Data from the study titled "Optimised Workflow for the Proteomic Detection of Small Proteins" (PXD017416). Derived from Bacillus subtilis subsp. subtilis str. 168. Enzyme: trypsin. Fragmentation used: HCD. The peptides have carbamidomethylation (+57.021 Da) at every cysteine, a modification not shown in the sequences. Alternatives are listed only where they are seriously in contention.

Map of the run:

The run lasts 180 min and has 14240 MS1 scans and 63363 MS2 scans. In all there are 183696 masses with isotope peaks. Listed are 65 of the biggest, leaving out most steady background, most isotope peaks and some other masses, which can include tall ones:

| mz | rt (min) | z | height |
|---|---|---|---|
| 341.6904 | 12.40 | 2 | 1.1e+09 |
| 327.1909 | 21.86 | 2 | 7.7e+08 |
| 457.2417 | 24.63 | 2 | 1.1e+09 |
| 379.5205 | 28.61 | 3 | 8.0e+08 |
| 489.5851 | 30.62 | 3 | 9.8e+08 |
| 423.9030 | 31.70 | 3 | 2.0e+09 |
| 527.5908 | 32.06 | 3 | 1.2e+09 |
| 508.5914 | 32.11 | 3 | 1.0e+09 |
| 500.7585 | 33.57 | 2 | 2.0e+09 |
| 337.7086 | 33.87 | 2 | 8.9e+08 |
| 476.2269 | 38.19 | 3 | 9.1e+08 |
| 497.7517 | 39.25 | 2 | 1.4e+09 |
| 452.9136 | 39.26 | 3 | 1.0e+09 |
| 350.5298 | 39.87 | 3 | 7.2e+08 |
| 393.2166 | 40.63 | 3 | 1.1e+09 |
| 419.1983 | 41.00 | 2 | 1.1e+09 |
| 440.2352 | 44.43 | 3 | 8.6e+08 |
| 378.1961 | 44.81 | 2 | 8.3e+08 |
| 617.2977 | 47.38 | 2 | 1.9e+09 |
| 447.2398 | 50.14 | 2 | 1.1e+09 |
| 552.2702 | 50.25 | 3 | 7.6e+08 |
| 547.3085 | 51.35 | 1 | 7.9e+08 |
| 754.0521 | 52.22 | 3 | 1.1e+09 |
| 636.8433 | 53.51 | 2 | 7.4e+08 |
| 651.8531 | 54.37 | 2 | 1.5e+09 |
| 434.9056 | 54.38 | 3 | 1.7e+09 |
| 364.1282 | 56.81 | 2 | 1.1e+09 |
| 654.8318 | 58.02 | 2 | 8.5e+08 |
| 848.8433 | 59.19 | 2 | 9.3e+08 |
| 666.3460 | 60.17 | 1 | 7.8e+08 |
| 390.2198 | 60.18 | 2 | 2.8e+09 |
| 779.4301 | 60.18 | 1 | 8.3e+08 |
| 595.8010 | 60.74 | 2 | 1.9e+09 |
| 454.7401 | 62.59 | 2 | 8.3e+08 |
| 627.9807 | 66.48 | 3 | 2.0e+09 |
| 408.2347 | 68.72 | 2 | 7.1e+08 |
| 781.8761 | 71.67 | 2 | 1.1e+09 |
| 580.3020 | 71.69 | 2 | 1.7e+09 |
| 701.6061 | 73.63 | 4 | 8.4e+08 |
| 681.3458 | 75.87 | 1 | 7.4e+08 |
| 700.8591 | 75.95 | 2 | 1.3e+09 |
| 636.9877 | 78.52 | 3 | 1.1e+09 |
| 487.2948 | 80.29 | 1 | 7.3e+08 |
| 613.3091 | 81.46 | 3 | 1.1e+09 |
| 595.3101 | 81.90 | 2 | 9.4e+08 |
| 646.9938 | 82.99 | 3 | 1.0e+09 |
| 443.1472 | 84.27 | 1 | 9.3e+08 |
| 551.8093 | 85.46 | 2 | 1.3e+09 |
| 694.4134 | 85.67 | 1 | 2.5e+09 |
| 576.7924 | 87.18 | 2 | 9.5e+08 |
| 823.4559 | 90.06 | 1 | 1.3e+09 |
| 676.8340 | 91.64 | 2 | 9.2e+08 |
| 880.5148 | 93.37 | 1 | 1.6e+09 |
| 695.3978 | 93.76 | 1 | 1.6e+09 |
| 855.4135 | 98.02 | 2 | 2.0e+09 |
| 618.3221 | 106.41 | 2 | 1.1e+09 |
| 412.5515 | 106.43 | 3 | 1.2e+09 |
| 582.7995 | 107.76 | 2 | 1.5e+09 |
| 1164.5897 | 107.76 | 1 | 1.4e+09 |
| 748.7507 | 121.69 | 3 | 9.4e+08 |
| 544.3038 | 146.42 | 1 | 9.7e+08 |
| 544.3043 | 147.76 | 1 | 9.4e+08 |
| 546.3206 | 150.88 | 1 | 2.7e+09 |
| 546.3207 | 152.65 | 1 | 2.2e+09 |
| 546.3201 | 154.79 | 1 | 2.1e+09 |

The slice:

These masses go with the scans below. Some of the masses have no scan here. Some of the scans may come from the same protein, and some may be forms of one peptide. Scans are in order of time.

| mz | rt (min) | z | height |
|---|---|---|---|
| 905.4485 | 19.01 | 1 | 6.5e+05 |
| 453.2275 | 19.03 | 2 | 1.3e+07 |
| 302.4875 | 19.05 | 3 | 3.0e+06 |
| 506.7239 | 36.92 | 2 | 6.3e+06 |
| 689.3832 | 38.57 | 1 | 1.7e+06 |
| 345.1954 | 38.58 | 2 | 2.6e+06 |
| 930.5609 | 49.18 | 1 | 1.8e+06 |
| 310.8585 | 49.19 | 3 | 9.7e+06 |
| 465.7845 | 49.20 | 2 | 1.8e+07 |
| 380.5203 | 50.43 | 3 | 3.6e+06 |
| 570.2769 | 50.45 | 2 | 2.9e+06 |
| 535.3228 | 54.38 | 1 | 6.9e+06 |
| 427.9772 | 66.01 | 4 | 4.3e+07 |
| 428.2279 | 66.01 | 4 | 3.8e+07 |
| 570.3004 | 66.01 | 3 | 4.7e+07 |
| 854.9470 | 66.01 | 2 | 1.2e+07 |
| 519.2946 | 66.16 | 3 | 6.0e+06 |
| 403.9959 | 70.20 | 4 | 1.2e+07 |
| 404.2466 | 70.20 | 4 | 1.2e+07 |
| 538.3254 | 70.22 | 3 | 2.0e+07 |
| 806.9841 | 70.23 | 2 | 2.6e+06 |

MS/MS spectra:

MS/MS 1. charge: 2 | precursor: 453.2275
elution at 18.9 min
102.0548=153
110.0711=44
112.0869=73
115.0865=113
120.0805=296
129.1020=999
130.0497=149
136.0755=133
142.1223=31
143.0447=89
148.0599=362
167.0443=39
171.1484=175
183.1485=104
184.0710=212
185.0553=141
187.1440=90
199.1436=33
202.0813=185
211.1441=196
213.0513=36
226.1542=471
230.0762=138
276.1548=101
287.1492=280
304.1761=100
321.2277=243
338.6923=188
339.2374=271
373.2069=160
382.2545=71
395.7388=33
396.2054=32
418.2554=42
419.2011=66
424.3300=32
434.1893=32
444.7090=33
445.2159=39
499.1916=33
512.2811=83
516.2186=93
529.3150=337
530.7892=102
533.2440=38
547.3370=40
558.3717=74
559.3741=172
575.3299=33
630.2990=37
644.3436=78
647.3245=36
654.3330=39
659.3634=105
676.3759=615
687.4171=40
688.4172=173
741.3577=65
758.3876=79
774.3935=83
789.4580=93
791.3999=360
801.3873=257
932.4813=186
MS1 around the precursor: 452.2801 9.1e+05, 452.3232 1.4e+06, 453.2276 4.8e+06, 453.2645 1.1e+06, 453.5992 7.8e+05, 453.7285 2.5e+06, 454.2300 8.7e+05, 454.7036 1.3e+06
Ranking:
1. NDFRPKE [very high, 99%]
Ion assignments: y1 = 148.0599, y2 = 276.1548, y3 = 373.2069, y4 = 529.3150, y5 = 676.3759, y5++ = 338.6923, y6 = 791.3999, y6++ = 396.2054, b2 = 230.0762, b4 = 533.2440, b5 = 630.2990, b6 = 758.3876, y1-H2O = 130.0497, y4-NH3 = 512.2811, b2-NH3 = 213.0513, b4-NH3 = 516.2186, b6-NH3 = 741.3577, a2 = 202.0813, parent-NH3++ = 444.7090, internal RPK = 382.2545, internal DFR = 419.2011, Imm-E = 102.0548, Imm-R-NH3 = 112.0869, Imm-F = 120.0805

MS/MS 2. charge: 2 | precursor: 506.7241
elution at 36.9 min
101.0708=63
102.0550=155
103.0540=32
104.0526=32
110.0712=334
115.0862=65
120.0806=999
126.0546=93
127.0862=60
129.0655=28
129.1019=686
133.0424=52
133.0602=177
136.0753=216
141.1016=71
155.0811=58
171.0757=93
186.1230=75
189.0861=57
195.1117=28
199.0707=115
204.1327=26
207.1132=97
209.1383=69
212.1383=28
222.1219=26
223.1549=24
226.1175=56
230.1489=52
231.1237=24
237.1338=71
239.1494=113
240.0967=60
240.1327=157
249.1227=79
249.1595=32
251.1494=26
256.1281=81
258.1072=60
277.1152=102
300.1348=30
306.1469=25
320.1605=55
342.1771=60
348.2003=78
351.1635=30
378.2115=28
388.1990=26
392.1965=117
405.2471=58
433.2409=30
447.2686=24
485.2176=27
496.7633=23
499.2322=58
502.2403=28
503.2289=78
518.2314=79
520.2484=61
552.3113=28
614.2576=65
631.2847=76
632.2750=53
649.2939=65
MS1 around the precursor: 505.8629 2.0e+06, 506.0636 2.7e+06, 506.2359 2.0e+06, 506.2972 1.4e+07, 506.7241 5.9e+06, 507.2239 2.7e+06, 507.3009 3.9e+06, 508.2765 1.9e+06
Ranking:
1. ESFEQKMN [very high, 98%]
Ion assignments: y1 = 133.0602, y3 = 392.1965, y4 = 520.2484, y5 = 649.2939, y4-H2O = 502.2403, y4-NH3 = 503.2289, y5-H2O = 631.2847, y5-NH3 = 632.2750, b2-H2O = 199.0707, a1 = 102.0550, a2 = 189.0861, internal QKM = 388.1990, Imm-Q = 101.0708, Imm-M = 104.0526, Imm-F = 120.0806

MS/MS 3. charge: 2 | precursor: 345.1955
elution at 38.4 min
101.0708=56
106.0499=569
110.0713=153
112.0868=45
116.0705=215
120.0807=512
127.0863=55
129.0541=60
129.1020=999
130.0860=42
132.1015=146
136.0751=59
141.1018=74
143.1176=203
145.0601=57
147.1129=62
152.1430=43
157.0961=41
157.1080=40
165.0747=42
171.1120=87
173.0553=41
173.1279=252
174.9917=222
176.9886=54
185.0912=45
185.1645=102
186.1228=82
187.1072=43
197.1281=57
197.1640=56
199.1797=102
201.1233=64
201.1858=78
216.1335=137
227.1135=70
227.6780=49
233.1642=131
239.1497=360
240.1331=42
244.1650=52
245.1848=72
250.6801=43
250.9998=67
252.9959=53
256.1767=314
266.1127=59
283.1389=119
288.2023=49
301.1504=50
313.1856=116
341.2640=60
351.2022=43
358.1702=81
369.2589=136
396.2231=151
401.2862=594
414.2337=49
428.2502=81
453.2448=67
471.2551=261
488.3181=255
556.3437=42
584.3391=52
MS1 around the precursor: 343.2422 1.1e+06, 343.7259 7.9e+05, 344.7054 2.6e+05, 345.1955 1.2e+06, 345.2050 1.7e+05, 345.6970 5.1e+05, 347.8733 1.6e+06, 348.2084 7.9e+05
Ranking:
1. DGKIGLS [high, 95%]
Ion assignments: y1 = 106.0499, b2 = 173.0553, b3 = 301.1504, b4 = 414.2337, b5 = 471.2551, b6 = 584.3391, y2-H2O = 201.1233, y6-H2O = 556.3437, b3-H2O = 283.1389, b4-H2O = 396.2231, b5-H2O = 453.2448, a2 = 145.0601

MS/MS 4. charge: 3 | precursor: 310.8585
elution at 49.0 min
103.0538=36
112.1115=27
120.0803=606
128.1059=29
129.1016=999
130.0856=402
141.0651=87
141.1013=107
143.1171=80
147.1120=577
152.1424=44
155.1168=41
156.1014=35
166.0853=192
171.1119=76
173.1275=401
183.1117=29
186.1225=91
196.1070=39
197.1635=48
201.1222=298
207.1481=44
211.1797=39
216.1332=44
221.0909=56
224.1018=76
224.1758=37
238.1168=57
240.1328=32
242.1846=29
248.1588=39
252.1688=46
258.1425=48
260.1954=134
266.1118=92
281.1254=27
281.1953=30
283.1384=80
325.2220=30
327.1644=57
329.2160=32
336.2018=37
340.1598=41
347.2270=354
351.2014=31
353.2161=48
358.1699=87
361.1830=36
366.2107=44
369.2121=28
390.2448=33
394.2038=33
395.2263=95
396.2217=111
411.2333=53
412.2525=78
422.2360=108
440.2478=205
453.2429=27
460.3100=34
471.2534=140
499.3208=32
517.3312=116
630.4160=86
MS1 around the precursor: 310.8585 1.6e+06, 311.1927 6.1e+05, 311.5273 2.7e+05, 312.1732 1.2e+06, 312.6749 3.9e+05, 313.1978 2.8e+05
Ranking:
1. DGKIGLSIK [very high, 99%]
Ion assignments: y1 = 147.1120, y2 = 260.1954, y3 = 347.2270, y4 = 460.3100, y5 = 517.3312, y6 = 630.4160, b5 = 471.2534, y1-H2O = 129.1016, y1-NH3 = 130.0856, y2-H2O = 242.1846, y3-H2O = 329.2160, y5-H2O = 499.3208, b3-H2O = 283.1384, b4-H2O = 396.2217, b5-H2O = 453.2429, internal GLS-H2O = 240.1328, internal GLS = 258.1425

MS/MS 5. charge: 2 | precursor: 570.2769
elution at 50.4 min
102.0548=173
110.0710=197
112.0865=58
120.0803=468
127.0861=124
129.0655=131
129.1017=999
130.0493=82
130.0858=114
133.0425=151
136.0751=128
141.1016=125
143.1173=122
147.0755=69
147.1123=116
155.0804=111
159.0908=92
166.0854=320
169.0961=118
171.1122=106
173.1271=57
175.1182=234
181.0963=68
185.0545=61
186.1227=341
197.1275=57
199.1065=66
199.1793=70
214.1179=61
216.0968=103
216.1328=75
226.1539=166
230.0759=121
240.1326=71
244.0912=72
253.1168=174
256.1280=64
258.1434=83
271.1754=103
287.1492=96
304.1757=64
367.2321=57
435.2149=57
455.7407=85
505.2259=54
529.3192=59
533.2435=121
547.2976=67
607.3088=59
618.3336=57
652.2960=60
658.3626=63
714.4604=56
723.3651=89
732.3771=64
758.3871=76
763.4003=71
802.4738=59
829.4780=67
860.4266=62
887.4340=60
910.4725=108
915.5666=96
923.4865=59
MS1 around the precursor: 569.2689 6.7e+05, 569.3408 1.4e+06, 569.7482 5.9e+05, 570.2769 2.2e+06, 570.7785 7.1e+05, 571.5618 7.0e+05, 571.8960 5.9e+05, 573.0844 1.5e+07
Against scan 1, this peptide measures about 234.10 Da heavier. The peaks in common include scan 1's b2, b4 and b6. Moved by the same mass, divided by the ion's charge: that scan's y3 to 607.3088 (y5 here), y4 to 763.4003 (y6 here), y5 to 910.4725 (y7 here), y5++ to 455.7407 (y7++ here).
Ranking:
1. NDFRPKESF [very high, 99%]
Ion assignments: y1 = 166.0854, y2 = 253.1168, y5 = 607.3088, y6 = 763.4003, y7 = 910.4725, y7++ = 455.7407, b2 = 230.0759, b4 = 533.2435, b6 = 758.3871, b7 = 887.4340, b7-H2O++ = 435.2149, internal FRPK = 529.3192, Imm-E = 102.0548, Imm-R-NH3 = 112.0865, Imm-F = 120.0803

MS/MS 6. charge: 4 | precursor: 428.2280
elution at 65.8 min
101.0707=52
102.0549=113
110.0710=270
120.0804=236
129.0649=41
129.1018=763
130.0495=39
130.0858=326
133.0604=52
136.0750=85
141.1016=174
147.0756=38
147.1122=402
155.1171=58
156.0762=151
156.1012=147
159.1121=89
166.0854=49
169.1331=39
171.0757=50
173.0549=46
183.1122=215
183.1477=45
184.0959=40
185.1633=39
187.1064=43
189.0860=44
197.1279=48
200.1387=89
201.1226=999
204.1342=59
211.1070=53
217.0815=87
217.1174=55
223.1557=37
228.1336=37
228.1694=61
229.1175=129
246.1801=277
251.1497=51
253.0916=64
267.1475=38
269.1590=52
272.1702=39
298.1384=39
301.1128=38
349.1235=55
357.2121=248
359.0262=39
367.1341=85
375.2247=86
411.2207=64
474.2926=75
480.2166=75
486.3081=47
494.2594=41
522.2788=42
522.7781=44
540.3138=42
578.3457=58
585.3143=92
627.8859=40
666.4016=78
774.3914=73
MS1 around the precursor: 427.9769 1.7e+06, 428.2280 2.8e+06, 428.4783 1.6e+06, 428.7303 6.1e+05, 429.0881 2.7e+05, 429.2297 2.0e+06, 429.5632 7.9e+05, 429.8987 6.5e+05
Ranking:
1. DINDHLKVGDQVEVK selected as M+1 [high, 90%]
Ion assignments: y1 = 147.1122, y2 = 246.1801, y3 = 375.2247, y4 = 474.2926, y7 = 774.3914, y13+++ = 494.2594, b2 = 229.1175, y1-H2O = 129.1018, y1-NH3 = 130.0858, y2-H2O = 228.1694, y3-H2O = 357.2121, y5-NH3 = 585.3143, b2-H2O = 211.1070, a2 = 201.1226, internal GD = 173.0549, internal IN-CO = 200.1387, internal HL-CO = 223.1557, internal IN = 228.1336, internal HL = 251.1497, internal DH = 253.0916, internal GDQ = 301.1128, internal NDH = 367.1341, internal INDH = 480.2166, Imm-Q = 101.0707, Imm-E = 102.0549, Imm-H = 110.0710

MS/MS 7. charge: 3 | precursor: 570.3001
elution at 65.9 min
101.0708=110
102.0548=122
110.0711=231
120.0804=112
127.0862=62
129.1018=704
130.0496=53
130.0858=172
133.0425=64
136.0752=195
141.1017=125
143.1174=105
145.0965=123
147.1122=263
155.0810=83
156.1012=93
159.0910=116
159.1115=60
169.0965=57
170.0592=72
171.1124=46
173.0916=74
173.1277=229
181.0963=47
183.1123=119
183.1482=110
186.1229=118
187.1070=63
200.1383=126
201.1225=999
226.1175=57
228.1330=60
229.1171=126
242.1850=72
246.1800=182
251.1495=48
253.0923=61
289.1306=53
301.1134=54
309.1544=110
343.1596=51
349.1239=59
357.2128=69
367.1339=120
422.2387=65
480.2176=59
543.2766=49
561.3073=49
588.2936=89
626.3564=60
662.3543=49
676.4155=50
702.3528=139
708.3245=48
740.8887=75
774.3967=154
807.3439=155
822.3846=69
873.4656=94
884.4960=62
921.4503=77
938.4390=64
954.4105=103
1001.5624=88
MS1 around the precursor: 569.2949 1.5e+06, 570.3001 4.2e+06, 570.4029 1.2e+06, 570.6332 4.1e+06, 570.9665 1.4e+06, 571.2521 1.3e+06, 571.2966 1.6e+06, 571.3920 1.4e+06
Ranking:
1. DINDHLKVGDQVEVK [very high, 99%]
Ion assignments: y1 = 147.1122, y2 = 246.1800, y7 = 774.3967, y8 = 873.4656, y9 = 1001.5624, y11++ = 626.3564, y13++ = 740.8887, b2 = 229.1171, b3 = 343.1596, b6 = 708.3245, y1-H2O = 129.1018, y1-NH3 = 130.0858, y3-H2O = 357.2128, a2 = 201.1225, internal GDQ = 301.1134, internal NDH = 367.1339, internal INDH = 480.2176, Imm-Q = 101.0708, Imm-E = 102.0548, Imm-H = 110.0711

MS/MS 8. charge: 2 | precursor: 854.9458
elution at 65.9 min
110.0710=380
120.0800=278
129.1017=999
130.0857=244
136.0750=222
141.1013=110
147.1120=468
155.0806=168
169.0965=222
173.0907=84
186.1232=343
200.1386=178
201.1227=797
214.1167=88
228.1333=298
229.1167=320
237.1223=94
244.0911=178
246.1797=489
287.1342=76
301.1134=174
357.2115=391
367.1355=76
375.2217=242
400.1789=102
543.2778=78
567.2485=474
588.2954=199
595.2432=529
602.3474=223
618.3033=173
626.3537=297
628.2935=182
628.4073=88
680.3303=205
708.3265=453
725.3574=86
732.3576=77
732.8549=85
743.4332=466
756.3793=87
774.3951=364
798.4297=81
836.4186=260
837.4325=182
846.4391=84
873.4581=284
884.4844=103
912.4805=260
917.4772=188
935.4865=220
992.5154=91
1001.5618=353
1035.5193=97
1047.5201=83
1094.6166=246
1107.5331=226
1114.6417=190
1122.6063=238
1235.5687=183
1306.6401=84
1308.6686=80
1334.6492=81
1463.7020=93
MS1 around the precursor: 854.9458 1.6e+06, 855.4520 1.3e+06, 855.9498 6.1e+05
Same neutral mass as scan 7, in a different charge state and at about the same time. Recurring here: that scan's b2, b6, y1, y2, y7, y8, y9 and y11++.
Ranking:
1. DINDHLKVGDQVEVK [very high, 99%]
Ion assignments: y1 = 147.1120, y2 = 246.1797, y3 = 375.2217, y5 = 602.3474, y7 = 774.3951, y8 = 873.4581, y9 = 1001.5618, y10 = 1114.6417, y11++ = 626.3537, b2 = 229.1167, b5 = 595.2432, b6 = 708.3265, b7 = 836.4186, b8 = 935.4865, b9 = 992.5154, b10 = 1107.5331, b11++ = 618.3033, b12 = 1334.6492, b13 = 1463.7020, b13++ = 732.3576, y1-H2O = 129.1017, y1-NH3 = 130.0857, y3-H2O = 357.2115, y7-H2O = 756.3793, b8-H2O = 917.4772, a2 = 201.1227, a5 = 567.2485, a6 = 680.3303, internal IN-CO = 200.1386, internal IN = 228.1333, internal DQ = 244.0911, internal GDQ = 301.1134, internal NDH = 367.1355, internal VGDQ = 400.1789, Imm-H = 110.0710, b13++ isotope = 732.8549

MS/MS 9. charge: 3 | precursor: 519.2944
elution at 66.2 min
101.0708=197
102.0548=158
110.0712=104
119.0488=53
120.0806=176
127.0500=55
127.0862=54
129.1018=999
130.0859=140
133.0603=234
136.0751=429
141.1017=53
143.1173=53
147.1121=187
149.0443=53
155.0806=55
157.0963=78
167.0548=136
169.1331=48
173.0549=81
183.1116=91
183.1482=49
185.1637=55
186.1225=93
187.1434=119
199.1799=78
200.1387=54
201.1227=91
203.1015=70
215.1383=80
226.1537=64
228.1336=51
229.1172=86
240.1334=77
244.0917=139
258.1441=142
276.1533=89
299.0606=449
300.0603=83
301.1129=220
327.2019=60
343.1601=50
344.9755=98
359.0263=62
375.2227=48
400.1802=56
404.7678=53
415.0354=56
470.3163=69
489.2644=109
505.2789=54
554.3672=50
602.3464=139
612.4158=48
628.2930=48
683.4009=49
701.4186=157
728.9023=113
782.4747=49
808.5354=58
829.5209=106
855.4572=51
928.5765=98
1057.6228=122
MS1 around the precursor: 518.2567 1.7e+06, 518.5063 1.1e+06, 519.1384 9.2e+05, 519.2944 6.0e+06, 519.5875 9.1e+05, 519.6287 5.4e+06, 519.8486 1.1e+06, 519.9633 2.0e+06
Ranking:
1. VGDQVEVKVINVEK [very high, 99%]
Ion assignments: y1 = 147.1121, y2 = 276.1533, y3 = 375.2227, y4 = 489.2644, y5 = 602.3464, y6 = 701.4186, y7 = 829.5209, y8 = 928.5765, y9 = 1057.6228, y13++ = 728.9023, b2 = 157.0963, b4 = 400.1802, b6 = 628.2930, b8 = 855.4572, y1-NH3 = 130.0859, y2-H2O = 258.1441, y6-H2O = 683.4009, a2 = 129.1018, internal GDQ = 301.1129, internal VIN = 327.2019, internal DQV = 343.1601, Imm-Q = 101.0708, Imm-E = 102.0548

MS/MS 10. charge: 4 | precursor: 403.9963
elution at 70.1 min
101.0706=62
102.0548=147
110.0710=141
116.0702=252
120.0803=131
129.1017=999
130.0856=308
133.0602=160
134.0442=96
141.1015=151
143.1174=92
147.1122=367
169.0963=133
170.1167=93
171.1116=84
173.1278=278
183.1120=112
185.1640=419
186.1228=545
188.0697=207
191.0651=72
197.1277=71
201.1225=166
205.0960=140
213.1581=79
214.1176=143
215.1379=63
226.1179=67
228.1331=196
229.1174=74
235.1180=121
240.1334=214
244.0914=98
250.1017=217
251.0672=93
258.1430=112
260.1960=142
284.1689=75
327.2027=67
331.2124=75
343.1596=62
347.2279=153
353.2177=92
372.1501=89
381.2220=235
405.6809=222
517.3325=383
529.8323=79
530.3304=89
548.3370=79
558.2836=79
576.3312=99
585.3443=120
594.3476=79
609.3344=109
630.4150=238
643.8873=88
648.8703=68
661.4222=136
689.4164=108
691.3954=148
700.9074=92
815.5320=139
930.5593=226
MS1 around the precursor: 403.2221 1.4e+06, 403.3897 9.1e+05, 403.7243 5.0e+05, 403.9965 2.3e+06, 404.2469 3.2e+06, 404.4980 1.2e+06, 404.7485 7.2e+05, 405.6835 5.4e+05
Against scan 4, the neutral mass is about 682.40 Da heavier. Recurring here: scan 4's y1, y2, y3, y5 and y6.
Ranking:
1. VINVEKDGKIGLSIK [very high, 99%]
Ion assignments: y1 = 147.1122, y2 = 260.1960, y3 = 347.2279, y5 = 517.3325, y6 = 630.4150, y8 = 815.5320, y9 = 930.5593, y10++ = 529.8323, y11++ = 594.3476, y12++ = 643.8873, y13++ = 700.9074, b2 = 213.1581, b3 = 327.2027, y1-H2O = 129.1017, y1-NH3 = 130.0856, y11-H2O++ = 585.3443, a2 = 185.1640, internal GLS-H2O = 240.1334, internal GLS = 258.1430, internal NVE = 343.1596, Imm-E = 102.0548, y10++ isotope = 530.3304

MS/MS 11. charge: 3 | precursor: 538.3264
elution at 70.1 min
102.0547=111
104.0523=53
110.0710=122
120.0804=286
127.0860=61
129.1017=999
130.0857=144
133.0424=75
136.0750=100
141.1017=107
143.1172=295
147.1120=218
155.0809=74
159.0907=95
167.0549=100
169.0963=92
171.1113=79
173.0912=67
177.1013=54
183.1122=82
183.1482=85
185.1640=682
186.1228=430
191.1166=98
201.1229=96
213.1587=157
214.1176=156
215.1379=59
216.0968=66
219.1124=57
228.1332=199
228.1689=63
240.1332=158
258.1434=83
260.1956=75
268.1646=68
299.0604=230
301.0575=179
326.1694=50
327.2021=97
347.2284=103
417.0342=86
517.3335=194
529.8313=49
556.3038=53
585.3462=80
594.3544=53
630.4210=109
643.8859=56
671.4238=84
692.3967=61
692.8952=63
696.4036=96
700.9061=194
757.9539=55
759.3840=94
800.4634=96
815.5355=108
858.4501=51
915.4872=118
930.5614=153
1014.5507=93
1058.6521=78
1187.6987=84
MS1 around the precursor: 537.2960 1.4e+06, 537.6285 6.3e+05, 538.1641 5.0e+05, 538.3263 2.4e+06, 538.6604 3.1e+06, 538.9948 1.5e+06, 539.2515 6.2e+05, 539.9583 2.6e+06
Same neutral mass as scan 10, in a different charge state and at about the same time. The peaks in common include that scan's y5, y6, y8, y9, y10++, y11++, y12++ and y13++.
Ranking:
1. VINVEKDGKIGLSIK [very high, 99%]
Ion assignments: y1 = 147.1120, y2 = 260.1956, y3 = 347.2284, y5 = 517.3335, y6 = 630.4210, y8 = 815.5355, y9 = 930.5614, y10 = 1058.6521, y10++ = 529.8313, y11 = 1187.6987, y11++ = 594.3544, y12++ = 643.8859, y13++ = 700.9061, b2 = 213.1587, b3 = 327.2021, y1-H2O = 129.1017, y1-NH3 = 130.0857, y11-H2O++ = 585.3462, y13-NH3++ = 692.3967, a2 = 185.1640, internal GLS-H2O = 240.1332, internal GLS = 258.1434, Imm-E = 102.0547, y13-NH3++ isotope = 692.8952

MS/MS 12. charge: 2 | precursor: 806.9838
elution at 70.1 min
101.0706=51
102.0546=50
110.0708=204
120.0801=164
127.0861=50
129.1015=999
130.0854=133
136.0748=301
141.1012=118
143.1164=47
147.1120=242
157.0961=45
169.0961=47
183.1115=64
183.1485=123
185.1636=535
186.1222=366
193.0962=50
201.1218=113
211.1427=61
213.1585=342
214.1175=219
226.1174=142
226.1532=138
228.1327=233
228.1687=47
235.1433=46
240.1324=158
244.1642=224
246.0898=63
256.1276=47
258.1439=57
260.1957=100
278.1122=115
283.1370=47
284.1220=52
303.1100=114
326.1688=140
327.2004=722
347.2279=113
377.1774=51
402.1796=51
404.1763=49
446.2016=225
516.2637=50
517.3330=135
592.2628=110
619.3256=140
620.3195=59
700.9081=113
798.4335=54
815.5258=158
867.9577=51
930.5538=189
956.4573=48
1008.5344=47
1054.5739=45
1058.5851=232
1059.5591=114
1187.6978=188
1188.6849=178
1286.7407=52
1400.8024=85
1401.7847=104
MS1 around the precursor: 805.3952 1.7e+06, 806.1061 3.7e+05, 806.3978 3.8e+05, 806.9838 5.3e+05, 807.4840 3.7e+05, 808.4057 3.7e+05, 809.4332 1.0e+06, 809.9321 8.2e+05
Same neutral mass as scan 10, at another charge and at about the same time. Shared peaks include that scan's b3, y1, y2, y3, y5, y8, y9 and y13++.
Ranking:
1. VINVEKDGKIGLSIK [very high, 99%]
Ion assignments: y1 = 147.1120, y2 = 260.1957, y3 = 347.2279, y5 = 517.3330, y8 = 815.5258, y9 = 930.5538, y11 = 1187.6978, y13 = 1400.8024, y13++ = 700.9081, b2 = 213.1585, b3 = 327.2004, b7 = 798.4335, y1-H2O = 129.1015, y1-NH3 = 130.0854, a2 = 185.1636, internal GLS-H2O = 240.1324, internal GLS = 258.1439, Imm-E = 102.0546

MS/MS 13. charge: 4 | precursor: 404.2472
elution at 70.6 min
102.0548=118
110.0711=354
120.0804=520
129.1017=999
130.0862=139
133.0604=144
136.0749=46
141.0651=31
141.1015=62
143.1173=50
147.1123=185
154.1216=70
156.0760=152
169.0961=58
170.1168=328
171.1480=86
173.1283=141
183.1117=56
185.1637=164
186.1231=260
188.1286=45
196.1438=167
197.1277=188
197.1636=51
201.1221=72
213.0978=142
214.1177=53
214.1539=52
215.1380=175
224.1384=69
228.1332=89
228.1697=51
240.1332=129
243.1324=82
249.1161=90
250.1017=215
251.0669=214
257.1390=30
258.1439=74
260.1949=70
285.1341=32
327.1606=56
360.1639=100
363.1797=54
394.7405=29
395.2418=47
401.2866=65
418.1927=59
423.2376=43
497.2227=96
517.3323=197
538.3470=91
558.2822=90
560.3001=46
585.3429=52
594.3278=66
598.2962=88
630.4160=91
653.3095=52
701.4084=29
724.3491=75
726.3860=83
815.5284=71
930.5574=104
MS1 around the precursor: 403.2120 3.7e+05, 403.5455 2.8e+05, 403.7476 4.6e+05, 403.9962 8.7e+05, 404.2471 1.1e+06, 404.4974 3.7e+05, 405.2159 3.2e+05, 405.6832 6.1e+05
Ranking:
1. VINVEKDGKIGLSIK selected as M+1 [high, 90%]
Ion assignments: y1 = 147.1123, y2 = 260.1949, y5 = 517.3323, y6 = 630.4160, y8 = 815.5284, y9 = 930.5574, y1-H2O = 129.1017, y1-NH3 = 130.0862, y11-H2O++ = 585.3429, a2 = 185.1637, Imm-E = 102.0548

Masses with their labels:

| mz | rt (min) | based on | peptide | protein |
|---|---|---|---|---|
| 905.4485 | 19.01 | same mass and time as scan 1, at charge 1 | NDFRPKE | yabR |
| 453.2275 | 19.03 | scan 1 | NDFRPKE | yabR |
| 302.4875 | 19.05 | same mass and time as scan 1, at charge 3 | NDFRPKE | yabR |
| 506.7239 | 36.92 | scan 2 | ESFEQKMN | yabR |
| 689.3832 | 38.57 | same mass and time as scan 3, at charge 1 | DGKIGLS | yabR |
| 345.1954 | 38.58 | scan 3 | DGKIGLS | yabR |
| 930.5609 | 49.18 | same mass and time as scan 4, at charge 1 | DGKIGLSIK | yabR |
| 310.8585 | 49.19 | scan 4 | DGKIGLSIK | yabR |
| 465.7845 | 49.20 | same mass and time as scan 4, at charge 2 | DGKIGLSIK | yabR |
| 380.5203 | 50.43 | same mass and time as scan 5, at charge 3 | NDFRPKESF | yabR |
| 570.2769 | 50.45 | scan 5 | NDFRPKESF | yabR |
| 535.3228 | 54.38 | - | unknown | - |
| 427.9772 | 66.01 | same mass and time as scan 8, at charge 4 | DINDHLKVGDQVEVK | yabR |
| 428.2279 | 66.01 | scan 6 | DINDHLKVGDQVEVK selected as M+1 | yabR |
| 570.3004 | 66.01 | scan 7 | DINDHLKVGDQVEVK | yabR |
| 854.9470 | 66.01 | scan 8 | DINDHLKVGDQVEVK | yabR |
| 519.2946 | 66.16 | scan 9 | VGDQVEVKVINVEK | yabR |
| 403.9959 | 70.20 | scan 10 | VINVEKDGKIGLSIK | yabR |
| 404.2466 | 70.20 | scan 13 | VINVEKDGKIGLSIK selected as M+1 | yabR |
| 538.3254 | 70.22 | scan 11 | VINVEKDGKIGLSIK | yabR |
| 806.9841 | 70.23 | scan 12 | VINVEKDGKIGLSIK | yabR |

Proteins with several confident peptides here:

- Scans 1, 2, 3, 4, 5, 6, 7, 8, 9, 10, 11, 12 and 13: 8 peptides of Uncharacterized protein YabR (yabR, P37560). These scans cover residues 45-74 and 86-99 of its 128 residues.